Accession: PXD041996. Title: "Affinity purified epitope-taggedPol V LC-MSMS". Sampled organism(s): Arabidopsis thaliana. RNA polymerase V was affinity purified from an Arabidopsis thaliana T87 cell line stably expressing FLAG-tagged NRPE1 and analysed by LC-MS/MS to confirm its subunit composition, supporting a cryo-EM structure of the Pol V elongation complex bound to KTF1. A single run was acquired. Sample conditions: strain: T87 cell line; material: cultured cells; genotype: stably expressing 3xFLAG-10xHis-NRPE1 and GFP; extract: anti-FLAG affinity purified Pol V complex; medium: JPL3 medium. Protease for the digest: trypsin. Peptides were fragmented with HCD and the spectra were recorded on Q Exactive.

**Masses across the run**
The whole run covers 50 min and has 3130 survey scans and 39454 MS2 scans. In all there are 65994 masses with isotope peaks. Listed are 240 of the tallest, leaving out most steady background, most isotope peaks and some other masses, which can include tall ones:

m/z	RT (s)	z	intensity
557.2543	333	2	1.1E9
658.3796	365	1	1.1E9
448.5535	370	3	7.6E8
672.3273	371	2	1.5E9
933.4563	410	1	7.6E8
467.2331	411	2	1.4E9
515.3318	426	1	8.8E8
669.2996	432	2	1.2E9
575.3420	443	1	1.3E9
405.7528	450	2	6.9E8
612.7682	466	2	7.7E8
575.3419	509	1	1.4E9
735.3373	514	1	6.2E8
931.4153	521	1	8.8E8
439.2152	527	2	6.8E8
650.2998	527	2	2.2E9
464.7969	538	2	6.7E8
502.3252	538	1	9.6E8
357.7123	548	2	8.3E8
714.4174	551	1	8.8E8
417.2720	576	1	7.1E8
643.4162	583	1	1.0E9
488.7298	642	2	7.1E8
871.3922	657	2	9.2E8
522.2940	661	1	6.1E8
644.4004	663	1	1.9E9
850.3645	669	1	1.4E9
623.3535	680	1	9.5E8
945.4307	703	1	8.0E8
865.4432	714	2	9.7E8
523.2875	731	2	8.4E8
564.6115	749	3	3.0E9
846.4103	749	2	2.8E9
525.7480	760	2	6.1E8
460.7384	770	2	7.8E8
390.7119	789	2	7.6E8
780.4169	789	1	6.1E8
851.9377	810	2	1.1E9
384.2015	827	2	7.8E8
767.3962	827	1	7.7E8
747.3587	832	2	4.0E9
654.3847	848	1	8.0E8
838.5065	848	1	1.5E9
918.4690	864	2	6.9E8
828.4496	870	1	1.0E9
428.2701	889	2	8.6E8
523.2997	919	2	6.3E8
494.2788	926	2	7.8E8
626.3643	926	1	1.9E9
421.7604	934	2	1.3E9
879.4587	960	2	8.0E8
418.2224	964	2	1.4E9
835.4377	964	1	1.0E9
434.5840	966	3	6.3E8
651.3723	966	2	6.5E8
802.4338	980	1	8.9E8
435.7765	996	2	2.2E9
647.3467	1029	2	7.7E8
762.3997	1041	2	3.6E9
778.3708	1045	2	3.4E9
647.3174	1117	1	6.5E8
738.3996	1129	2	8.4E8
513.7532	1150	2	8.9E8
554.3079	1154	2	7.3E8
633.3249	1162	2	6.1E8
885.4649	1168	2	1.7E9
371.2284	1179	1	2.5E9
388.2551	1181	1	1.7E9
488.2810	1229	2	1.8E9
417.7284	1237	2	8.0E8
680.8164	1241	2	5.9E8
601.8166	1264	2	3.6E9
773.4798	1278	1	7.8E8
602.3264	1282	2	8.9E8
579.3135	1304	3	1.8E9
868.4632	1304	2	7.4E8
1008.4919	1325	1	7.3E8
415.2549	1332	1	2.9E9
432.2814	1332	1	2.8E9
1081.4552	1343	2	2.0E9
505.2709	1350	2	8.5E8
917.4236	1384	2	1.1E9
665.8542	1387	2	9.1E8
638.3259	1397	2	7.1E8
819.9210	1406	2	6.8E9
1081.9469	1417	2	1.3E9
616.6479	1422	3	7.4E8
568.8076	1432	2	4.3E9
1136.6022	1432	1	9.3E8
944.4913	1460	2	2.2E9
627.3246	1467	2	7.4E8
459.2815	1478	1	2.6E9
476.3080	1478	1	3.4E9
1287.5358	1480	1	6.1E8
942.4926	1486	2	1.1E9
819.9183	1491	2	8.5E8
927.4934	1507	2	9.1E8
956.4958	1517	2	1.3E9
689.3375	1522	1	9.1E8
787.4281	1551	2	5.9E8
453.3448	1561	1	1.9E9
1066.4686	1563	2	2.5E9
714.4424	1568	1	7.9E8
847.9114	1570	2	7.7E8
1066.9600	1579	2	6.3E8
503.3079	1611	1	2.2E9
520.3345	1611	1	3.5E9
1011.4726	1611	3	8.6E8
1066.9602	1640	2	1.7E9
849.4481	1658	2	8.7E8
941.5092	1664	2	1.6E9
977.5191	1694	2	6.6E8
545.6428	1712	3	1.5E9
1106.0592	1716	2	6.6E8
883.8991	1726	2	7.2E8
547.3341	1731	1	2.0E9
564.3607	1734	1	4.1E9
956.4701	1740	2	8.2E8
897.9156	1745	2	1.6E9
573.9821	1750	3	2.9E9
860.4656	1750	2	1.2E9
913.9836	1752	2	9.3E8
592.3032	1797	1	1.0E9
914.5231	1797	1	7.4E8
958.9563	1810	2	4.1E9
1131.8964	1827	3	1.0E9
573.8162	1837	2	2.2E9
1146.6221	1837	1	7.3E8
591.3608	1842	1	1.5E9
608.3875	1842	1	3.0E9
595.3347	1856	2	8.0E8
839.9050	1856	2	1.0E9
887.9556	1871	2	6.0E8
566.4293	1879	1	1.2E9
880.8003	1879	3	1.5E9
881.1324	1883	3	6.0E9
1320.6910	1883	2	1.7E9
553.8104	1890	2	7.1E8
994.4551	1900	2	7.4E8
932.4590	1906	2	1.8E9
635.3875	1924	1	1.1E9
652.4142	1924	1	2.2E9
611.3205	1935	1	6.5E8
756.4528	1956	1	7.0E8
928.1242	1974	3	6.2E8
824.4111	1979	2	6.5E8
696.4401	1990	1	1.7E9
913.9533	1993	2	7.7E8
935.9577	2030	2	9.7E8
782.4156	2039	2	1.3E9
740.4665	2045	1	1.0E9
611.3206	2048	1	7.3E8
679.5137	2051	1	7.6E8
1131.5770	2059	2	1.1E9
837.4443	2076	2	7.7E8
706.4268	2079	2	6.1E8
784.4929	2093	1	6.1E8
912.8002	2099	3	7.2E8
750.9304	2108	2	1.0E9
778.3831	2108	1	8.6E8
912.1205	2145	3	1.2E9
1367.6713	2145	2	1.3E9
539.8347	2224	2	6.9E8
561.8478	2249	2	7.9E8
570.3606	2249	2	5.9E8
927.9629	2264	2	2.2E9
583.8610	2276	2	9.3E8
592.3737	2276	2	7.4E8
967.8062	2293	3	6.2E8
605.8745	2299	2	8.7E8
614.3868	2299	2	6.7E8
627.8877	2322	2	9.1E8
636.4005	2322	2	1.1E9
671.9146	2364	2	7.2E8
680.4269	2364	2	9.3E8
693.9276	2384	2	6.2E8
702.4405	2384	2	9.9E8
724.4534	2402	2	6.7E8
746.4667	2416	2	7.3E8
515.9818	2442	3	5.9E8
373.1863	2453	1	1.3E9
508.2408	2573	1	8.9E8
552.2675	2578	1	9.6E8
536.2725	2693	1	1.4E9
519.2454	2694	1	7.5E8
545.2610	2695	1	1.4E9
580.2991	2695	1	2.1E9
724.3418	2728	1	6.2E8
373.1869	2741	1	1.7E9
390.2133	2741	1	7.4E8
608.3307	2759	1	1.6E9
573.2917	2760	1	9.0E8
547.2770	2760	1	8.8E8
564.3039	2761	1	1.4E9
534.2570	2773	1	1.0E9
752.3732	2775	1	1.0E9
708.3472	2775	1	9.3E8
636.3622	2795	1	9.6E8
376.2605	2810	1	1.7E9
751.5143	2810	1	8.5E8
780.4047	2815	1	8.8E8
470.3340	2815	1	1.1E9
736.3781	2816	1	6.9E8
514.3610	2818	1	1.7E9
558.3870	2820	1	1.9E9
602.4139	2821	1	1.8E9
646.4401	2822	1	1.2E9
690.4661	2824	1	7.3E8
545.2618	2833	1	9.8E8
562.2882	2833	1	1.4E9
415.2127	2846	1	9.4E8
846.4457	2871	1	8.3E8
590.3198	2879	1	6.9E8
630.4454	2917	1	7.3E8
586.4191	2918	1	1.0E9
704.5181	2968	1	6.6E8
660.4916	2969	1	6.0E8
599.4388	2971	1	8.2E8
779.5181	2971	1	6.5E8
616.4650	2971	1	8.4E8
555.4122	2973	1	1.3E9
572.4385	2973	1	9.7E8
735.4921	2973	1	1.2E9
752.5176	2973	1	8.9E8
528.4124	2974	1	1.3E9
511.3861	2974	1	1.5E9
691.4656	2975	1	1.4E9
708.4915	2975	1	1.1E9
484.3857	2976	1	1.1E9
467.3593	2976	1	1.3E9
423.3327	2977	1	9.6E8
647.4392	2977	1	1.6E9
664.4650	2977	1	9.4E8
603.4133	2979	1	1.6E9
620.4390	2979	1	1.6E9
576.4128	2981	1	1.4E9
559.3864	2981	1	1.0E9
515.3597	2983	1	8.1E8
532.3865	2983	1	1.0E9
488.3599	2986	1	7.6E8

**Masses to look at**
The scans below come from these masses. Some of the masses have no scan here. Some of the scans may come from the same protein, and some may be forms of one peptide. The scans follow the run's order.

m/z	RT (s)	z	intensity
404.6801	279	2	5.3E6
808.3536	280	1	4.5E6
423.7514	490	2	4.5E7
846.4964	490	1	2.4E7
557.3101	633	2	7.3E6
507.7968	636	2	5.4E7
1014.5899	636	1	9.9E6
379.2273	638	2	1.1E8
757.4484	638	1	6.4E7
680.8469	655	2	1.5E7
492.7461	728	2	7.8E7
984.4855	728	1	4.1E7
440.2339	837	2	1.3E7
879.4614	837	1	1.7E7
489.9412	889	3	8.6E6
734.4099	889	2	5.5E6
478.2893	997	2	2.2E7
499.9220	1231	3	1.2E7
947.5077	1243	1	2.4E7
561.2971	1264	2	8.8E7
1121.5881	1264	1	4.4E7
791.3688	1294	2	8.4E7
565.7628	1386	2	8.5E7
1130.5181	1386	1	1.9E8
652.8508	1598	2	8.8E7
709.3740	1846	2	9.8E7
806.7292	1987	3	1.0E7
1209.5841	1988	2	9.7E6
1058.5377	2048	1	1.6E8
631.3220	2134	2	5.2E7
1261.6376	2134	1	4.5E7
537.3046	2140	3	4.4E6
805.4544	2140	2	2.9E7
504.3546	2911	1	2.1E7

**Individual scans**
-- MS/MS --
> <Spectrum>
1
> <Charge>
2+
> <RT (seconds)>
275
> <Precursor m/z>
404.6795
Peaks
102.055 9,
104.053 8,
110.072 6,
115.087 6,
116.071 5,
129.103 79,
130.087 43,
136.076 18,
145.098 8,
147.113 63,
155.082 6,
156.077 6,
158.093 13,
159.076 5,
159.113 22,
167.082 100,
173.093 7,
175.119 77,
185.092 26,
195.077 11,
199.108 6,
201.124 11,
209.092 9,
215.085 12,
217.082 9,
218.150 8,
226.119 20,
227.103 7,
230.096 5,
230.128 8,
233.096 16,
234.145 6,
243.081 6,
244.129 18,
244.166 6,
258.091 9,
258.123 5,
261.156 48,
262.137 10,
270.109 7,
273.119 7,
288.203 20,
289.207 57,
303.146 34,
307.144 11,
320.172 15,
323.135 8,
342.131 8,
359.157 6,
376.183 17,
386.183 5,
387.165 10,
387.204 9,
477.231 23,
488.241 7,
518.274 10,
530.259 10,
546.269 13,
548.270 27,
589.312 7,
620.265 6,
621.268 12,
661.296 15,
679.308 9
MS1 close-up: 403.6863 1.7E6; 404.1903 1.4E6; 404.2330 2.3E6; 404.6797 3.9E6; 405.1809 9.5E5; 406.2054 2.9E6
Peptide call: EMATDNK (99%)
Protein: Heat shock 70 kDa protein 10, mitochondrial (HSP70-10, Q9LDZ0)
Fragment matches:
y1-18 129.10
y1 147.11
y2 261.16
y1-17 130.09
y5 548.27
y4 477.23
y2-17 244.13
y3 376.18
a2 233.10
y6-18 661.30
y5-18 530.26
a1 102.06
y6 679.31
M immonium 104.05
b2-18 243.08
y3-17 359.16

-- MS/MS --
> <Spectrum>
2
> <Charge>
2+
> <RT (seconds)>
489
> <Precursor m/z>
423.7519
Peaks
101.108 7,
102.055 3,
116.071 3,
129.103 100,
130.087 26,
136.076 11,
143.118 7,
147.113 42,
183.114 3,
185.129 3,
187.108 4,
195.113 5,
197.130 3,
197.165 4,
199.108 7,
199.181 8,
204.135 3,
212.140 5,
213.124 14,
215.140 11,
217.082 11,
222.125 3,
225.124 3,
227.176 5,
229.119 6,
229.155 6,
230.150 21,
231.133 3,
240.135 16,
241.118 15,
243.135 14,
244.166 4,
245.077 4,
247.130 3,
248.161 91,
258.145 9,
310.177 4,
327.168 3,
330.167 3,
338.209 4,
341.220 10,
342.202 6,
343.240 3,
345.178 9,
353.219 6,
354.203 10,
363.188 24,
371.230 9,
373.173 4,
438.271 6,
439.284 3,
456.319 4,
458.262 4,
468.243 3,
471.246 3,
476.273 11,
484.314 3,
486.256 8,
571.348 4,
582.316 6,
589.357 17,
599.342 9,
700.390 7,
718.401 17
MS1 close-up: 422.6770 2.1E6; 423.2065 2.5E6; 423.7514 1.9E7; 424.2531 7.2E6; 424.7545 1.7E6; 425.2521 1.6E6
Peptide call: KELIDTK (99%)
Protein: Heat shock 70 kDa protein 10, mitochondrial (HSP70-10, Q9LDZ0)
Fragment matches:
y1-18 129.10
y2 248.16
y1 147.11
y1-17 130.09
y3 363.19
a2 230.15
y6 718.40
y5 589.36
b2-18 240.14
b2-17 241.12
EL internal 243.14
y4 476.27
DT internal 217.08
EL-28 internal 215.14
b3-17 354.20
b2 258.15
b3 371.23
b5 599.34
y3-18 345.18
LI-28 internal 199.18
b6 700.39
a1 101.11
b5-17 582.32
ID internal 229.12
b3-18 353.22
LID internal 342.20
LI internal 227.18
y5-18 571.35
y4-18 458.26
a4 456.32
EL-18 internal 225.12
y2-17 231.13
ELID internal 471.25
b4 484.31
IDT internal 330.17
E immonium 102.06

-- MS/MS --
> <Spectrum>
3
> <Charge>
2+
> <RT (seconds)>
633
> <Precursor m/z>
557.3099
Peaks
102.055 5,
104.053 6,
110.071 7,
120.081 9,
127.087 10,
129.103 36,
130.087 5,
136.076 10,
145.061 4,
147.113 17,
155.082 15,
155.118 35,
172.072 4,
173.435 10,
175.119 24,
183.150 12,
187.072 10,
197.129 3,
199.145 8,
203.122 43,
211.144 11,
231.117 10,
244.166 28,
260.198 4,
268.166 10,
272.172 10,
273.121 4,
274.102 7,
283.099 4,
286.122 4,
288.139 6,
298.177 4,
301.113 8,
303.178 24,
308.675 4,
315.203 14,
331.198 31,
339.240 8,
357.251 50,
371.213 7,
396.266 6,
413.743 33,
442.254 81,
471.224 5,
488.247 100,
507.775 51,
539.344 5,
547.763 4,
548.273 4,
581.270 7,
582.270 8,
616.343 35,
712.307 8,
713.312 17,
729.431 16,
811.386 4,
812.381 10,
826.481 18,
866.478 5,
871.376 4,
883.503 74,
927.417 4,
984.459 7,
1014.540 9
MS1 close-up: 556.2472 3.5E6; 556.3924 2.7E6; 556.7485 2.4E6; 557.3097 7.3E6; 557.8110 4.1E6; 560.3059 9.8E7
Peptide call: VMGPLKPSER (99%)
Protein: Large ribosomal subunit protein bL21m (RPL21M, Q8L9A0)
Fragment matches:
y4 488.25
y8^2+ 442.25
y8 883.50
y9^2+ 507.78
a2 203.12
y5 616.34
y7^2+ 413.74
y1 175.12
y7 826.48
y6 729.43
GP internal 155.08
PL-28 internal 183.15
PL internal 211.14
GPL internal 268.17
GP-28 internal 127.09
b2 231.12
y9 1014.54
PLK internal 339.24
M immonium 104.05
b3 288.14
y8-17 866.48
E immonium 102.06
y4-17 471.22
MGP internal 286.12
y5^2+ 308.68

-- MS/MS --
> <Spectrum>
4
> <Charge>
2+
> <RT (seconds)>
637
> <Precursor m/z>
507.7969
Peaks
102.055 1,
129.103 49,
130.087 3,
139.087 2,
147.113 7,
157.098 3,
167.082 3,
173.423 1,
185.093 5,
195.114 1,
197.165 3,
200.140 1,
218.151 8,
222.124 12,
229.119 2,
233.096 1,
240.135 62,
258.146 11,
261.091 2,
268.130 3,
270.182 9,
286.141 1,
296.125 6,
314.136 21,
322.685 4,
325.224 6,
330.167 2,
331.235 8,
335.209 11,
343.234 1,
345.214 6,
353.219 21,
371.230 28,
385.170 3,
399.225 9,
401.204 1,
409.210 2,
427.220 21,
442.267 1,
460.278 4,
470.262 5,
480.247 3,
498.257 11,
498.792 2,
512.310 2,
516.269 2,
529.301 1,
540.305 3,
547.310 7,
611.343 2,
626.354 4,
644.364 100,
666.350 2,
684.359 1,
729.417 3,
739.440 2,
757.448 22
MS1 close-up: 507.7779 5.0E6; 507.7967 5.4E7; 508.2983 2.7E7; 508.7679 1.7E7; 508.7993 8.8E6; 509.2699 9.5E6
Peptide call: EKIPSEIAK (99%)
Protein: Heat shock 70 kDa protein 10, mitochondrial (HSP70-10, Q9LDZ0)
Fragment matches:
y6 644.36
b2-18 240.14
y1-18 129.10
b3 371.23
y7 757.45
PSE internal 314.14
b3-18 353.22
IPSE internal 427.22
b2 258.15
PSEIA internal 498.26
b7^2+ 399.23
y3 331.24
y2 218.15
y5 547.31
y1 147.11
PSE-18 internal 296.13
PS internal 185.09
y6-18 626.35
y4 460.28
y6^2+ 322.69
PS-18 internal 167.08
y1-17 130.09
PS-28 internal 157.10
SEI internal 330.17
prec-18^2+ 498.79
b6-18 666.35
y7-18 739.44
y2-18 200.14
y4-18 442.27
a1 102.06
SEIA internal 401.20
b6 684.36
a3 343.23
y5-18 529.30

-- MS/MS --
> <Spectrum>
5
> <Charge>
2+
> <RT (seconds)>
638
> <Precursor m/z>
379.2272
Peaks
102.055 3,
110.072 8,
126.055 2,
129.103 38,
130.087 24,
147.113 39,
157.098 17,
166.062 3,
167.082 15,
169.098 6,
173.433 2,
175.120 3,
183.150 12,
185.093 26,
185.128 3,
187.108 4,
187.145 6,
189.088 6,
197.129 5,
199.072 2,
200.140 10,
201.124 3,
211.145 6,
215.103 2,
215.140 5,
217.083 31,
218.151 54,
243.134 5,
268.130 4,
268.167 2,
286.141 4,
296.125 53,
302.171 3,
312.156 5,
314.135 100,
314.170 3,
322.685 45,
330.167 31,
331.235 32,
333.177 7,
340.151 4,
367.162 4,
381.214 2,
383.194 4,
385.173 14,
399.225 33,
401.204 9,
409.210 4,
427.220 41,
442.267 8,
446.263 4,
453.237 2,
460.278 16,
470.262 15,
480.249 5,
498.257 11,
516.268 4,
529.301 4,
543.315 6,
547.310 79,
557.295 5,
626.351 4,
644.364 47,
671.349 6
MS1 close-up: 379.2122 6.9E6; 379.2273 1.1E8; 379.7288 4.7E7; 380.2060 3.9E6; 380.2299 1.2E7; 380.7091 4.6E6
Relative to scan 4, this peptide measures about 257.14 Da lighter. Recurring here: scan 4's y1, y2, y3, y4, y5, y6 and y6^2+. Moved by the same mass: that scan's b6 to 427.22 (b4 here).
Peptide call: IPSEIAK (99%)
Protein: Heat shock 70 kDa protein 10, mitochondrial (HSP70-10, Q9LDZ0)
Fragment matches:
PSE internal 314.14
y5 547.31
y2 218.15
PSE-18 internal 296.13
y6 644.36
y6^2+ 322.69
b4 427.22
y1 147.11
y1-18 129.10
a4 399.23
y3 331.24
SEI internal 330.17
SE internal 217.08
PS internal 185.09
y1-17 130.09
PS-28 internal 157.10
y4 460.28
PS-18 internal 167.08
a2 183.15
PSEIA internal 498.26
y2-18 200.14
SEIA internal 401.20
y4-18 442.27
b2 211.15
SE-28 internal 189.09
SEI-18 internal 312.16
EI internal 243.13
EI-28 internal 215.14
y5-18 529.30
b4-18 409.21
y6-18 626.35
y6-17^2+ 314.17
IA internal 185.13
E immonium 102.06
y2-17 201.12
SE-18 internal 199.07

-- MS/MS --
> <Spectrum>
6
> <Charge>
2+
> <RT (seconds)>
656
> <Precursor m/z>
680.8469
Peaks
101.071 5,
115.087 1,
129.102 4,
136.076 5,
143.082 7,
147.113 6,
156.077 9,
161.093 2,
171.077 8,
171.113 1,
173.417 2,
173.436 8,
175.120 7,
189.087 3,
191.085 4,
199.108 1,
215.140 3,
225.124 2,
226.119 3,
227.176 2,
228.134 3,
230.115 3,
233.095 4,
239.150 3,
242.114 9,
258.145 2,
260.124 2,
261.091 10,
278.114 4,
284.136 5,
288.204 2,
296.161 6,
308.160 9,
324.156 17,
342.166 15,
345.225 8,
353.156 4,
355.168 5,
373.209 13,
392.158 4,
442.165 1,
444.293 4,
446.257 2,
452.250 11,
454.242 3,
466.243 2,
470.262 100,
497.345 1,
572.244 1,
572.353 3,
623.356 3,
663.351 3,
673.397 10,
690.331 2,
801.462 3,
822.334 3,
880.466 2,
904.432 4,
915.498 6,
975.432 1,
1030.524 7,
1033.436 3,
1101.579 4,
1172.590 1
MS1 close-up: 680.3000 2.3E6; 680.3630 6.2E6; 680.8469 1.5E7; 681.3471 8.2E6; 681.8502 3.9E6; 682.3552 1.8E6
Peptide call: STAADNQTQVGIR (99%)
Protein: Heat shock 70 kDa protein 10, mitochondrial (HSP70-10, Q9LDZ0)
Fragment matches:
y6 673.40
b3-18 242.11
b2-18 171.08
y3 345.23
y9 1030.52
y1 175.12
y8 915.50
Q immonium 101.07
y10 1101.58
y4 444.29
y7 801.46
y5 572.35
b2 189.09
b3 260.12
a2 161.09
y2 288.20
y11 1172.59

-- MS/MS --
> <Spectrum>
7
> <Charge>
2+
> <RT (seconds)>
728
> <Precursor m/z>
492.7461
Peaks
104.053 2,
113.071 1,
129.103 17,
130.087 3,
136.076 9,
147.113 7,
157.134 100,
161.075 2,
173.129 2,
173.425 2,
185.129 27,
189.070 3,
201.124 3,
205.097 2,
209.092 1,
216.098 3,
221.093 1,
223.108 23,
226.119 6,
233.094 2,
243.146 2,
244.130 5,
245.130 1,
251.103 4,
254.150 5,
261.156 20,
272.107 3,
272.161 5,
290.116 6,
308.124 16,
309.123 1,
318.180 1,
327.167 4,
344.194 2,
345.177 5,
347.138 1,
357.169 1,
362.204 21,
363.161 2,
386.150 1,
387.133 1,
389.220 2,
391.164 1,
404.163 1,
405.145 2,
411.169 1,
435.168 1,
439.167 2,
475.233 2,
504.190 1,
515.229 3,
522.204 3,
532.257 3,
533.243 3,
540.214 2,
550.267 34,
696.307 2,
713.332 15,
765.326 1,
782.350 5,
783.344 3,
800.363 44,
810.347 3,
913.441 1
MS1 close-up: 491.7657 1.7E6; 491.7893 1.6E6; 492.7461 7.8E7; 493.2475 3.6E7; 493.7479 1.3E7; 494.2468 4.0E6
Peptide call: ALSYGMTNK (99%)
Protein: Heat shock 70 kDa protein 10, mitochondrial (HSP70-10, Q9LDZ0)
Fragment matches:
a2 157.13
y7 800.36
y5 550.27
b2 185.13
SY-28 internal 223.11
y3 362.20
y2 261.16
y1-18 129.10
SYG internal 308.12
y6 713.33
Y immonium 136.08
y1 147.11
GMT internal 290.12
y3-17 345.18
b3-18 254.15
y2-17 244.13
b3 272.16
y7-18 782.35
SY internal 251.10
GM internal 189.07
TN internal 216.10
y7-17 783.34
y5-17 533.24
y1-17 130.09
y5-18 532.26
LS internal 201.12
GMT-18 internal 272.11
GM-28 internal 161.08
LS-28 internal 173.13
y3-18 344.19
MT internal 233.09
y2-18 243.15
M immonium 104.05
SYGM internal 439.17
y6-17 696.31
y4-18 475.23
GMTN internal 404.16
y8 913.44
YG internal 221.09
MTN internal 347.14
y6^2+ 357.17

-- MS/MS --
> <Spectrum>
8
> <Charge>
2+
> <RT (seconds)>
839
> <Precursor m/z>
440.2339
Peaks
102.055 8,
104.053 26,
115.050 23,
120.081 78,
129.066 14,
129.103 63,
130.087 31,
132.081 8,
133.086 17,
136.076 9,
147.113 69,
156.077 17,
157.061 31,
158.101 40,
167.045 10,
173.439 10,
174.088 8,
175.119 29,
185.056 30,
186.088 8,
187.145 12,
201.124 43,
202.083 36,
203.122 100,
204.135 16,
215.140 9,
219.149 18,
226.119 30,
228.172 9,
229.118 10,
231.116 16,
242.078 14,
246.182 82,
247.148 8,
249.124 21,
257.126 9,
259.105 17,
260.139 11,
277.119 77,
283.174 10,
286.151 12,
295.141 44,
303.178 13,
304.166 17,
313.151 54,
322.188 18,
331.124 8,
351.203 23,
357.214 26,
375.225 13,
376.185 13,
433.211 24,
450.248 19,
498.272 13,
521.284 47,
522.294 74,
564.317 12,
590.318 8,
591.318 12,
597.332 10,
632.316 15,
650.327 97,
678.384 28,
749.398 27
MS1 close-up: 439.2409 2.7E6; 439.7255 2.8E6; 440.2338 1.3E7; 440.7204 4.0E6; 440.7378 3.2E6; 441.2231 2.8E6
Peptide call: SNGVFEVK (99%)
Protein: Heat shock 70 kDa protein 10, mitochondrial (HSP70-10, Q9LDZ0)
Fragment matches:
y2 246.18
F immonium 120.08
y4 522.29
y1 147.11
y1-18 129.10
b2 202.08
y1-17 130.09
b2-17 185.06
y6 678.38
y3-18 357.21
GVFE internal 433.21
b3 259.11
GVF internal 304.17
b3-17 242.08
y3 375.23
VFE internal 376.19
y2-18 228.17
a2 174.09
E immonium 102.06

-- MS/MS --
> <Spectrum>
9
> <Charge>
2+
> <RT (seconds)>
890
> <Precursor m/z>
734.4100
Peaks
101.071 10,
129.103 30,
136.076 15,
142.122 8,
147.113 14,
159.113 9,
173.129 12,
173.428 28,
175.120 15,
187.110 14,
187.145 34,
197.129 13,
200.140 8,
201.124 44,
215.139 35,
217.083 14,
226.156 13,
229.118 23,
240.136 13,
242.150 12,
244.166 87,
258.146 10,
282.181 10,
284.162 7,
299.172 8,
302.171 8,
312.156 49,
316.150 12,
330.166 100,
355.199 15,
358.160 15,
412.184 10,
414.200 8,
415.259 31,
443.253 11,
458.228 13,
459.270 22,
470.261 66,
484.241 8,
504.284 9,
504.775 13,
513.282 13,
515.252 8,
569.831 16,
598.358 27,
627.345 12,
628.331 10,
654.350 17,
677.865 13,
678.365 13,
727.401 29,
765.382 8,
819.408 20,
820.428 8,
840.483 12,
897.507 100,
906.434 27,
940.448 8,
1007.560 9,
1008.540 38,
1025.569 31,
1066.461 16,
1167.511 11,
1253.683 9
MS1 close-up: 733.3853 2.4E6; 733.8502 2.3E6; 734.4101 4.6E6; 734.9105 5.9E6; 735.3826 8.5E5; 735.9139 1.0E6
Peptide call: ITDIQGIEKPEPK (99%)
Protein: Large ribosomal subunit protein bL21m (RPL21M, Q8L9A0)
Fragment matches:
y8 897.51
b3 330.17
y2 244.17
y4 470.26
b3-18 312.16
DI-28 internal 201.12
y9-17 1008.54
b2 215.14
a2 187.15
a4 415.26
y9 1025.57
y1-18 129.10
y6 727.40
y5 598.36
DI internal 229.12
y10^2+ 569.83
y3-18 355.20
y1 147.11
TD internal 217.08
TDIQ internal 458.23
y9-17^2+ 504.78
y12^2+ iso1 678.37
b2-18 197.13
y2-18 226.16
y9^2+ 513.28
y12^2+ 677.87
EK-18 internal 240.14
y11^2+ 627.35
y7 840.48
IQ internal 242.15
b4 443.25
b6 628.33
EK internal 258.15
Q immonium 101.07
y9-18^2+ 504.28
y9-18 1007.56
y11 1253.68
DIQG internal 414.20
a3 302.17
EKPE internal 484.24
IQG internal 299.17

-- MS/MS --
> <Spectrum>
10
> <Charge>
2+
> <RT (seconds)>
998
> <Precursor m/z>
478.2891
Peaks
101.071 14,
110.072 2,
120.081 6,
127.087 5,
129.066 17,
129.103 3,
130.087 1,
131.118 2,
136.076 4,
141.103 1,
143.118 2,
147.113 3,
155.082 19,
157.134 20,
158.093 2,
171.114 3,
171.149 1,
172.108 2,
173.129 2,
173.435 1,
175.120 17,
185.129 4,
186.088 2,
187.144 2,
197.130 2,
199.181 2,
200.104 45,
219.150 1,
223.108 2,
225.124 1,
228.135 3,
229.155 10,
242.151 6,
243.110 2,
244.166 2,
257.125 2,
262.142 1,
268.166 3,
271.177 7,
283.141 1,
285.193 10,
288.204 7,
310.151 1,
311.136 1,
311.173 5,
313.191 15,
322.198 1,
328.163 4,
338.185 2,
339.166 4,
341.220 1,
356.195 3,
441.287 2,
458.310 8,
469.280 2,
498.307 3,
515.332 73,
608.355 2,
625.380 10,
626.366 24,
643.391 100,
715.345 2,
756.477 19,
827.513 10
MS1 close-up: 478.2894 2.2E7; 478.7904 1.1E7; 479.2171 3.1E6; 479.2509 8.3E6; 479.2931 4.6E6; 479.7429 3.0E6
Peptide call: GAAIQGGILR (50%); alternatively GAALQGGILR (50%)
I/L variants: identical fragment masses.
Protein: Heat shock 70 kDa protein 10, mitochondrial (HSP70-10, Q9LDZ0) (or a close relative)
Fragment matches, assuming the first:
y6 643.39
y5 515.33
b3 200.10
y6-17 626.37
AI-28 internal 157.13
y7 756.48
y1 175.12
b2 129.07
b4 313.19
a2 101.07
a4 285.19
y8 827.51
y4 458.31
y2 288.20
y2-17 271.18
IQ internal 242.15
AI internal 185.13
GGI internal 228.14
IQGG internal 356.20
GI internal 171.11
y5-17 498.31
GI-28 internal 143.12
y1-17 158.09
QGG internal 243.11
QG internal 186.09
prec-18^2+ 469.28
a3 172.11
y4-17 441.29
GGIL internal 341.22
y6^2+ 322.20

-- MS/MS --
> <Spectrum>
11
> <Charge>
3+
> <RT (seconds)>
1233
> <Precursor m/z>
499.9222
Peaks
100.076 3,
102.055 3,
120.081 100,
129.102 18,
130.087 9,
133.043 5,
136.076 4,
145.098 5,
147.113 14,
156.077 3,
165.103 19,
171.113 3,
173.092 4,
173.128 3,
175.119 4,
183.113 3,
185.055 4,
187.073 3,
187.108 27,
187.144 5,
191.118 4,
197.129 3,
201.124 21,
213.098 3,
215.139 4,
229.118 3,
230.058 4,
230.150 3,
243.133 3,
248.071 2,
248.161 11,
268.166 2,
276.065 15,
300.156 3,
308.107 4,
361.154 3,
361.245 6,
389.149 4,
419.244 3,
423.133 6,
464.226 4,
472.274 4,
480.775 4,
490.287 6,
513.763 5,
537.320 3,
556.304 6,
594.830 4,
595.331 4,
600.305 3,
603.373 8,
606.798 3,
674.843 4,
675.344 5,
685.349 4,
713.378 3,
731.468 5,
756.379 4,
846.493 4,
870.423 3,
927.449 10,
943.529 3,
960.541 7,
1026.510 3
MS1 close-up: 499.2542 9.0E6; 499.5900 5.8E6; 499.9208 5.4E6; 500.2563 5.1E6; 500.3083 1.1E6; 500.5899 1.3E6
Peptide call: FC(+57.02)DINDKLELTK at M+2 (99%)
Protein: Large ribosomal subunit protein bL21m (RPL21M, Q8L9A0)
Fragment matches:
F immonium 120.08
DI-28 internal 201.12
y1-18 129.10
C(+57.02)D internal 276.07
y1 147.11
y2 248.16
y1-17 130.09
y5 603.37
y8 960.54
y4 490.29
b3 423.13
y3 361.25
LT-28 internal 187.14
C(cam) immonium 133.04
y11^2+ iso1 675.34
y6 731.47
y10^2+ iso1 595.33
y7 846.49
y10^2+ 594.83
LT internal 215.14
C(+57.02)DI internal 389.15
y11^2+ 674.84
b2 308.11
y8^2+ 480.78
y4-18 472.27
y2-18 230.15
y9^2+ 537.32
LE internal 243.13
DI internal 229.12
E immonium 102.06
LT-18 internal 197.13
C(+57.02)D-28 internal 248.07

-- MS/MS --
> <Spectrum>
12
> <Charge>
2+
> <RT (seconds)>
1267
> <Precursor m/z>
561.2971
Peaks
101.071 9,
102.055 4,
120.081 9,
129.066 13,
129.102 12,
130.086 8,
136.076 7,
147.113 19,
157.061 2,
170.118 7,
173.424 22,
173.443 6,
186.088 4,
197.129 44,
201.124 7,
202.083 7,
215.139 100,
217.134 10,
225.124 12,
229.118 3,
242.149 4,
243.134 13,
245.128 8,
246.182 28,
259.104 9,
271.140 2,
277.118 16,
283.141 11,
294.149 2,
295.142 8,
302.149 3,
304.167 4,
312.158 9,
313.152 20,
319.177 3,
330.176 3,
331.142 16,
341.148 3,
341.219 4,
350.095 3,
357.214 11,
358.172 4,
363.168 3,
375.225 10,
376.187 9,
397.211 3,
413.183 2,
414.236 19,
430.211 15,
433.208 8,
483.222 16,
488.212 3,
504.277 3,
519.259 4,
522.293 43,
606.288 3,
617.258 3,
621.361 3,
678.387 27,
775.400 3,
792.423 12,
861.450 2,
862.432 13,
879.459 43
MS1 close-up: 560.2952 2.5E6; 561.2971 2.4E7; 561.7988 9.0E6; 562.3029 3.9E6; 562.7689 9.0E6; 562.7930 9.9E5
Against scan 8, this peptide measures about 242.13 Da heavier. Shared peaks include that scan's y1, y2, y3, y4 and y6.
Peptide call: EISNGVFEVK (99%)
Protein: Heat shock 70 kDa protein 10, mitochondrial (HSP70-10, Q9LDZ0)
Fragment matches:
a2 215.14
y8 879.46
y4 522.29
y2 246.18
y6 678.39
y1 147.11
FE internal 277.12
b5-18 483.22
b2 243.13
y8-17 862.43
y7 792.42
b2-18 225.12
y1-18 129.10
y3-18 357.21
y3 375.23
F immonium 120.08
b3-18 312.16
VFE internal 376.19
SNG internal 259.10
GVFE internal 433.21
y1-17 130.09
SN internal 202.08
IS internal 201.12
GVF internal 304.17
a1 102.06
SNGV internal 358.17
EV internal 229.12
y5 621.36
y7-17 775.40
y4-18 504.28
NGV internal 271.14
y8-18 861.45

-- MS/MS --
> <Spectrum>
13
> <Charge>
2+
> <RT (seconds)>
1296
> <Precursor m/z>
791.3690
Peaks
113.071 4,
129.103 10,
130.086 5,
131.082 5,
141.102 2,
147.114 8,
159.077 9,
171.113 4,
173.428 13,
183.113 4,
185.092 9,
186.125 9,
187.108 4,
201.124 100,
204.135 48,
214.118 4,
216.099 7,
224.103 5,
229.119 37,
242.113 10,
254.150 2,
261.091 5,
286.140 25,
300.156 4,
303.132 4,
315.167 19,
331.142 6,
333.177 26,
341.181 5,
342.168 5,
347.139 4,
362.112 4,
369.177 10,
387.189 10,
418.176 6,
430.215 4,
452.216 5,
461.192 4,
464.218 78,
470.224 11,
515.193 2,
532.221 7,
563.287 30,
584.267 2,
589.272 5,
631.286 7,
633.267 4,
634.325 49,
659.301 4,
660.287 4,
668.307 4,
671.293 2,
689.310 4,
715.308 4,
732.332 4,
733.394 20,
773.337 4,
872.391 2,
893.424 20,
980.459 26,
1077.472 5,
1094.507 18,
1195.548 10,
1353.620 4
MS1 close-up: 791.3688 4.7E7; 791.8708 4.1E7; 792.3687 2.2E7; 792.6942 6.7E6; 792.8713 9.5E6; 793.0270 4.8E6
Peptide call: DLGTTNSC(+57.02)VAVMEGK (99%)
Protein: Heat shock 70 kDa protein 10, mitochondrial (HSP70-10, Q9LDZ0)
Fragment matches:
a2 201.12
y4 464.22
y6 634.33
y2 204.14
b2 229.12
y5 563.29
y3 333.18
y9 980.46
b3 286.14
y7 733.39
y8 893.42
y3-18 315.17
y10 1094.51
b5-18 470.22
y11 1195.55
y1-18 129.10
b4 387.19
b4-18 369.18
y2-18 186.13
GT internal 159.08
y1 147.11
TN internal 216.10
SC(+57.02)VA internal 418.18
C(+57.02)VA internal 331.14
y11-18^2+ 589.27
ME internal 261.09
y1-17 130.09
y10-17 1077.47
GT-28 internal 131.08
y13-18^2+ 668.31
SC(+57.02)V internal 347.14
y13 1353.62
b7 689.31
TNS internal 303.13
NSC(+57.02) internal 362.11
y2-17 187.11
LG internal 171.11
C(+57.02)VAV internal 430.22
b6-18 584.27

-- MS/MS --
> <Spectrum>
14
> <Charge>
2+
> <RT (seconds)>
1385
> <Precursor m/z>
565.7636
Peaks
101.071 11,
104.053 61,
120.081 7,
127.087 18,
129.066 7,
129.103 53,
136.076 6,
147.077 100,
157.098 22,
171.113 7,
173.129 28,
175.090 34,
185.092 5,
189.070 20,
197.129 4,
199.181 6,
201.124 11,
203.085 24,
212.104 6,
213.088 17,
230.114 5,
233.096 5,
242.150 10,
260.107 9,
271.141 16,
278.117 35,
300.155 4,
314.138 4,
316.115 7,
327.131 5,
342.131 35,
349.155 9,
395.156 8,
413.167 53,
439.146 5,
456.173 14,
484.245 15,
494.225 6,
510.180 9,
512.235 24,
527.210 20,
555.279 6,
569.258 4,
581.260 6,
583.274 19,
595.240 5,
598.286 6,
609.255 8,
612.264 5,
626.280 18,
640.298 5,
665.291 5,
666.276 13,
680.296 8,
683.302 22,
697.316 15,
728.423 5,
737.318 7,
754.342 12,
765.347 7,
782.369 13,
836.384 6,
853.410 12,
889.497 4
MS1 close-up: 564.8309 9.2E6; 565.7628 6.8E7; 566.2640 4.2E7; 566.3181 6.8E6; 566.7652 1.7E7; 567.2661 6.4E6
Peptide call: GVNPDEAVAMGA (99%)
Protein: Heat shock 70 kDa protein 10, mitochondrial (HSP70-10, Q9LDZ0) (or a close relative)
Fragment matches:
y2 147.08
M immonium 104.05
a2 129.10
PDEA internal 413.17
PDE internal 342.13
y3 278.12
AM-28 internal 175.09
AM internal 203.09
PDEAV internal 512.24
b7 683.30
b2 157.10
MG internal 189.07
PDEAVA internal 583.27
PD internal 213.09
b3 271.14
NPDE internal 456.17
b7-17 666.28
b8 782.37
b9 853.41
AVA internal 242.15
y3-18 260.11
y4 349.16
AV internal 171.11
DEA internal 316.12
b8-17 765.35
y2-18 129.07
b9-17 836.38
NP internal 212.10
NPD internal 327.13
b7-18 665.29
b6 612.26
b6-17 595.24
PD-28 internal 185.09
EAV internal 300.16

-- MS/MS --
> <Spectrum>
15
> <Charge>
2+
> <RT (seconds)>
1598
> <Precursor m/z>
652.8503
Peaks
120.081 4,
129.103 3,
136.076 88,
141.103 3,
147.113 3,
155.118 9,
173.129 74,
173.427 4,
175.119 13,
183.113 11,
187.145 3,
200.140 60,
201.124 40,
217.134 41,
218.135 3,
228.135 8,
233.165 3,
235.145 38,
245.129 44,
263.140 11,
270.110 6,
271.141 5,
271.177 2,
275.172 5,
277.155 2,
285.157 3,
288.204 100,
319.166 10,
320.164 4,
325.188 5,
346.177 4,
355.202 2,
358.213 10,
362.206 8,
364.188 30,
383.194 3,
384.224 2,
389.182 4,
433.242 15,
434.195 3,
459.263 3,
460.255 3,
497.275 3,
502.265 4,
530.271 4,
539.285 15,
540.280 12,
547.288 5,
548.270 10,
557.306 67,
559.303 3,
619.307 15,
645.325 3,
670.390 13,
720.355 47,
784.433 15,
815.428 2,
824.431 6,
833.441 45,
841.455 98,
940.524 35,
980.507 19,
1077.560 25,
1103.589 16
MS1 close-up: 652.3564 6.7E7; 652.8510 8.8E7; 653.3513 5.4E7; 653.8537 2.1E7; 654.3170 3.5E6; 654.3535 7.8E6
Peptide call: NLPFITADASGAK (99%)
Protein: Heat shock 70 kDa protein 10, mitochondrial (HSP70-10, Q9LDZ0) (or a close relative)
Fragment matches:
a2 200.14
y8 720.36
y9 833.44
y2-17 201.12
y11 1077.56
y10 980.51
y7 619.31
y11^2+ 539.29
y5 433.24
y6 548.27
LPF internal 358.21
y4 362.21
b2 228.14
b3 325.19
y3 275.17
F immonium 120.08
PFITAD internal 645.33
y1 147.11
y1-18 129.10
PFIT internal 459.26
y9-18 815.43

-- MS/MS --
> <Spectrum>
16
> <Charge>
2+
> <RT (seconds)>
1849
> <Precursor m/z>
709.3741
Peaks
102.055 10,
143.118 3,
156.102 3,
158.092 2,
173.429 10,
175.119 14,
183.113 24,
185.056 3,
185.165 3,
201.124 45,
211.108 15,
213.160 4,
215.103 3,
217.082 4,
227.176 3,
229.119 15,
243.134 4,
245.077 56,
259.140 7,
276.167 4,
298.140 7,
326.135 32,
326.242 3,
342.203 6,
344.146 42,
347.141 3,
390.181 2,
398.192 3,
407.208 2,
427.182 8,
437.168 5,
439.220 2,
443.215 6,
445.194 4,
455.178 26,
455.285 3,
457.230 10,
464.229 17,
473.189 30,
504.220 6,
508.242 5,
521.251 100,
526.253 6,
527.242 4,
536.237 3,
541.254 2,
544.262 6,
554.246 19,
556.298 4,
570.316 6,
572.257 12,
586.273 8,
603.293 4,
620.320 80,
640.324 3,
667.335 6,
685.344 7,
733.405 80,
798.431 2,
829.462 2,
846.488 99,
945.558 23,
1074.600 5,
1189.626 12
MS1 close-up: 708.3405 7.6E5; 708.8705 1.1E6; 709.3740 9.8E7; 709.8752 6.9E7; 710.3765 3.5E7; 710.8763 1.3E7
Peptide call: EVDEVLLVGGMTR (99%)
Protein: Heat shock 70 kDa protein 10, mitochondrial (HSP70-10, Q9LDZ0) (or a close relative)
Fragment matches:
y5 521.25
y8 846.49
y7 733.41
y6 620.32
DE internal 245.08
a2 201.12
b3 344.15
b3-18 326.14
b4 473.19
b4-18 455.18
y9 945.56
b5-18 554.25
y4 464.23
b2 229.12
b2-18 211.11
y1 175.12
y11 1189.63
b5 572.26
DEVL internal 457.23
a1 102.06
y2-17 259.14
b6 685.34
y5-17 504.22
VDEV internal 443.22
EVL internal 342.20
a5 544.26
b6-18 667.34
y10 1074.60
a4 445.19
y2 276.17
DE-28 internal 217.08
VL internal 213.16
y6-17 603.29
VD internal 215.10
LL internal 227.18
GGMT internal 347.14
VLL internal 326.24
VL-28 internal 185.17
EVLL internal 455.29
y3 407.21
y8-17 829.46
y3-17 390.18
y1-17 158.09
b7 798.43

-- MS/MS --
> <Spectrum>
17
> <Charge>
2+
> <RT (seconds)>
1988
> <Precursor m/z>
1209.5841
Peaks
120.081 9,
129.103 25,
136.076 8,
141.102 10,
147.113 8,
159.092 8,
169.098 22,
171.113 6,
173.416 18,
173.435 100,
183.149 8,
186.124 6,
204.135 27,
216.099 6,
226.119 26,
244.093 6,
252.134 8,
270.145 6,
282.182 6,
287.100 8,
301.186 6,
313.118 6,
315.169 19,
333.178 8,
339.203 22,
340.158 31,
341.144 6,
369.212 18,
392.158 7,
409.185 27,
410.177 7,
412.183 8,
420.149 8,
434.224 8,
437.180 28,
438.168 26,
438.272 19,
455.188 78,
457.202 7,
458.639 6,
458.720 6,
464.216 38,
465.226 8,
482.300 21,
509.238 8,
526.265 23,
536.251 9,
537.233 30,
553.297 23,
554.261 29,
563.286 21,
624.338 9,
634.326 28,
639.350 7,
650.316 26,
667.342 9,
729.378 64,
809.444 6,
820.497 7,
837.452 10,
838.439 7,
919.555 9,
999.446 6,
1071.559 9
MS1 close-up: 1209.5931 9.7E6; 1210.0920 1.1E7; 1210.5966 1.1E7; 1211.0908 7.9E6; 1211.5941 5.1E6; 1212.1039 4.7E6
Against scan 13, the neutral mass is about 836.43 Da heavier. Shared peaks include that scan's y1, y2, y3, y4, y5 and y6.
Peptide call: PAGNDVIGIDLGTTNSC(+57.02)VAVMEGK (99%)
Protein: Heat shock 70 kDa protein 10, mitochondrial (HSP70-10, Q9LDZ0)
Fragment matches:
b5 455.19
y4 464.22
b4 340.16
b6-17 537.23
b6 554.26
y6 634.33
b5-18 437.18
y2 204.14
b7-17 650.32
b3 226.12
b5-17 438.17
y1-18 129.10
a6 526.27
b2 169.10
y5 563.29
y3-18 315.17
a2 141.10
b9 837.45
b7 667.34
b6-18 536.25
GND internal 287.10
y3 333.18
y1 147.11
a7 639.35
y2-18 186.12
TN internal 216.10
IG internal 171.11

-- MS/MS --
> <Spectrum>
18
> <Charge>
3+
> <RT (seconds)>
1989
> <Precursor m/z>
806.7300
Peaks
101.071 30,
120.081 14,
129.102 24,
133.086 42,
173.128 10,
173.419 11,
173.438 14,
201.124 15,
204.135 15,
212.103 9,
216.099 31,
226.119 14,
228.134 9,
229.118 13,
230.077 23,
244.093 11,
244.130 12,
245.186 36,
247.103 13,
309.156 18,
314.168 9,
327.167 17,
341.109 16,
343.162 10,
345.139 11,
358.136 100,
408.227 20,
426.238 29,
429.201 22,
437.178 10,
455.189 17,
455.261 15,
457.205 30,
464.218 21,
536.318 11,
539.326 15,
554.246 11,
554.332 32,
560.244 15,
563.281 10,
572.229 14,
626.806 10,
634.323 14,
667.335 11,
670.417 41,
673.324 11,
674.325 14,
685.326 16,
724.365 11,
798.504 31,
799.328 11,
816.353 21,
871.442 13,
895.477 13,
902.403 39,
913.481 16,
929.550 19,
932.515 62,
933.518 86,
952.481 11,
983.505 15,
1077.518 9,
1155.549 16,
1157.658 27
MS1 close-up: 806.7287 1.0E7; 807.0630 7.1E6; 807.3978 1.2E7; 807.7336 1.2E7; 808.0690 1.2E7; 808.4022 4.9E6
Same neutral mass as scan 17, at another charge and at about the same time. Recurring here: scan 17's b3, b5, b7, y2, y4, y5 and y6.
Peptide call: PAGNDVIGIDLGTTNSC(+57.02)VAVMEGK (90%)
Protein: Heat shock 70 kDa protein 10, mitochondrial (HSP70-10, Q9LDZ0)
Fragment matches:
y1-18 129.10
y4 464.22
y6-17^2+ 309.16
b5 455.19
y2 204.14
b3 226.12
y6 634.32
b8 724.37
b7 667.34
b10 952.48
b5-18 437.18
y5 563.28

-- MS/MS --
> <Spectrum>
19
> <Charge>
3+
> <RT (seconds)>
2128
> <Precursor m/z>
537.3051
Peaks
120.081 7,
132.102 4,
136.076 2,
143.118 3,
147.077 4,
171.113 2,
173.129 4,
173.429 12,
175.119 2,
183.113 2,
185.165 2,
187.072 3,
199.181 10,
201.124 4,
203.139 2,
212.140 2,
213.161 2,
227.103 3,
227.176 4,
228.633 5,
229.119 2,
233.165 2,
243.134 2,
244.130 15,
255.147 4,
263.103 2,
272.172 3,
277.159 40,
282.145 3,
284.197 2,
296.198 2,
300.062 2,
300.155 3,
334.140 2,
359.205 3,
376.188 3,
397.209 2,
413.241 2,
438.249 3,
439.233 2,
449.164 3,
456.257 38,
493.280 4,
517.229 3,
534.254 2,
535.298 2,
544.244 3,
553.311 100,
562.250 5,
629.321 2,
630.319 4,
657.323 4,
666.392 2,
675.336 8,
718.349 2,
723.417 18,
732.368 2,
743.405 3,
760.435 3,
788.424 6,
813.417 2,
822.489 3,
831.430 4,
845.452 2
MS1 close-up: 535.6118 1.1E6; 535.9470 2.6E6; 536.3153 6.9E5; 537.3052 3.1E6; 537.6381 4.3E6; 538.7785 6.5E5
Peptide call: LLGEFDLVGIPPSPR (99%)
Protein: Heat shock 70 kDa protein 10, mitochondrial (HSP70-10, Q9LDZ0)
Fragment matches:
y5 553.31
y5^2+ 277.16
y4 456.26
y7 723.42
a2 199.18
b6 675.34
F immonium 120.08
b7 788.42
y4^2+ 228.63
DL-28 internal 201.12
b6-18 657.32
y2-17 255.15
b2 227.18
y3 359.21
LG-28 internal 143.12
LGE internal 300.16
y8 822.49
y2 272.17
y4-18 438.25
GE internal 187.07
PPS internal 282.15
FDL internal 376.19
b3 284.20
GEF internal 334.14
y6 666.39
y4-17 439.23
DL internal 229.12
b4 413.24
FD internal 263.10
LV internal 213.16
LV-28 internal 185.17
y1 175.12
LG internal 171.11
y5-18 535.30

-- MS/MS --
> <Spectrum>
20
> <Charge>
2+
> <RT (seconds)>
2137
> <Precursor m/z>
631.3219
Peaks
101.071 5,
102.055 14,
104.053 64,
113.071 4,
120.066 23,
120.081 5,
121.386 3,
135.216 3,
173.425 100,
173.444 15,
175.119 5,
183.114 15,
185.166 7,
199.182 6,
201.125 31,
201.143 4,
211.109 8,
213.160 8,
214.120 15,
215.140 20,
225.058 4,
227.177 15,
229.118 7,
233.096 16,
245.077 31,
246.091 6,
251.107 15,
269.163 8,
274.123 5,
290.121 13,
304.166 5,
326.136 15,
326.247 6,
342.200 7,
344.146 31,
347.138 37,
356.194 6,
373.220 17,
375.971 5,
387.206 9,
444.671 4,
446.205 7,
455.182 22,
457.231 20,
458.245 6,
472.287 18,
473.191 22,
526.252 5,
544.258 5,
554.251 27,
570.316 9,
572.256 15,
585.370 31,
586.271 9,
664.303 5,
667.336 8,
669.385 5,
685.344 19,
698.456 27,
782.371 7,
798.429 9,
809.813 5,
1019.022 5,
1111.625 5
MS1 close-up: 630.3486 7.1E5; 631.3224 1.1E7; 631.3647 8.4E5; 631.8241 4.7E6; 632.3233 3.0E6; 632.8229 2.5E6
Against scan 16, the neutral mass is about 156.10 Da lighter. Recurring here: that scan's b2, b3, b4, b5, b6 and b7. Moved by the same mass: that scan's y2 to 120.07 (y1 here), y3 to 251.11 (y2 here).
Peptide call: EVDEVLLVGGMT (99%)
Protein: Heat shock 70 kDa protein 10, mitochondrial (HSP70-10, Q9LDZ0) (or a close relative)
Fragment matches:
M immonium 104.05
y4-18 347.14
DE internal 245.08
b3 344.15
a2 201.13
b5-18 554.25
y1 120.07
b4 473.19
b4-18 455.18
DEVL internal 457.23
b6 685.34
y2-18 233.10
b5 572.26
y2 251.11
LL internal 227.18
b3-18 326.14
VGG internal 214.12
a1 102.06
y3-18 290.12
b7 798.43
b6-18 667.34
VL internal 213.16
b2-18 211.11
y5-18 446.21
b2 229.12
VL-28 internal 185.17
VLL internal 326.25
LL-28 internal 199.18
GGM internal 246.09

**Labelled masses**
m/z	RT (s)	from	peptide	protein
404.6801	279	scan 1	EMATDNK	HSP70-10
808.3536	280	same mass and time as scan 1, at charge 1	EMATDNK	HSP70-10
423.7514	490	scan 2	KELIDTK	HSP70-10
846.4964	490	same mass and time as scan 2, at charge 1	KELIDTK	HSP70-10
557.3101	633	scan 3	VMGPLKPSER	RPL21M
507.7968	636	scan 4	EKIPSEIAK	HSP70-10
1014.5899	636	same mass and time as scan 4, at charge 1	EKIPSEIAK	HSP70-10
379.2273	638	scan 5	IPSEIAK	HSP70-10
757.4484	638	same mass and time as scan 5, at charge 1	IPSEIAK	HSP70-10
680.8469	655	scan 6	STAADNQTQVGIR	HSP70-10
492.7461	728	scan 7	ALSYGMTNK	HSP70-10
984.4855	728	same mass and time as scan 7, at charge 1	ALSYGMTNK	HSP70-10
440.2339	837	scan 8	SNGVFEVK	HSP70-10
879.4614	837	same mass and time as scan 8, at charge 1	SNGVFEVK	HSP70-10
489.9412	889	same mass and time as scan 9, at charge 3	ITDIQGIEKPEPK	RPL21M
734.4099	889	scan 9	ITDIQGIEKPEPK	RPL21M
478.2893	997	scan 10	GAAIQGGILR (I or L uncertain)	HSP70-10 (or a close relative)
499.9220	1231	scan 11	FC(+57.02)DINDKLELTK at M+2	RPL21M
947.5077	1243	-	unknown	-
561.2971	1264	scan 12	EISNGVFEVK	HSP70-10
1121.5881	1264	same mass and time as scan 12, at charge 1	EISNGVFEVK	HSP70-10
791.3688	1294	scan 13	DLGTTNSC(+57.02)VAVMEGK	HSP70-10
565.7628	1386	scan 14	GVNPDEAVAMGA	HSP70-10 (or a close relative)
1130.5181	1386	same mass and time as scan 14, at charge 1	GVNPDEAVAMGA	HSP70-10 (or a close relative)
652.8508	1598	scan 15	NLPFITADASGAK	HSP70-10 (or a close relative)
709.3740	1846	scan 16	EVDEVLLVGGMTR	HSP70-10 (or a close relative)
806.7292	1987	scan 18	PAGNDVIGIDLGTTNSC(+57.02)VAVMEGK	HSP70-10
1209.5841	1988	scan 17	PAGNDVIGIDLGTTNSC(+57.02)VAVMEGK	HSP70-10
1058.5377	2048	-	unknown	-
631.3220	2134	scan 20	EVDEVLLVGGMT	HSP70-10 (or a close relative)
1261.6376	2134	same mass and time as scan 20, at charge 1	EVDEVLLVGGMT	HSP70-10 (or a close relative)
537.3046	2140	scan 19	LLGEFDLVGIPPSPR	HSP70-10
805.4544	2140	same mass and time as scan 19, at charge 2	LLGEFDLVGIPPSPR	HSP70-10
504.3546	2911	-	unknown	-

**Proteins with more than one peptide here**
- Scans 1, 2, 4, 5, 6, 7, 8, 10, 12, 13, 14, 15, 16, 17, 18, 19 and 20: 16 peptides of Heat shock 70 kDa protein 10, mitochondrial (HSP70-10, Q9LDZ0). These scans cover residues 54-77, 231-239, 259-268, 331-343, 382-394, 413-432, 476-488, 495-516, 579-585 and 604-612 of its 682 residues. 5 of the peptides could also come from a close relative.
- Scans 3, 9 and 11: 3 peptides of Large ribosomal subunit protein bL21m (RPL21M, Q8L9A0). These scans cover residues 123-132, 166-177 and 238-250 of its 270 residues.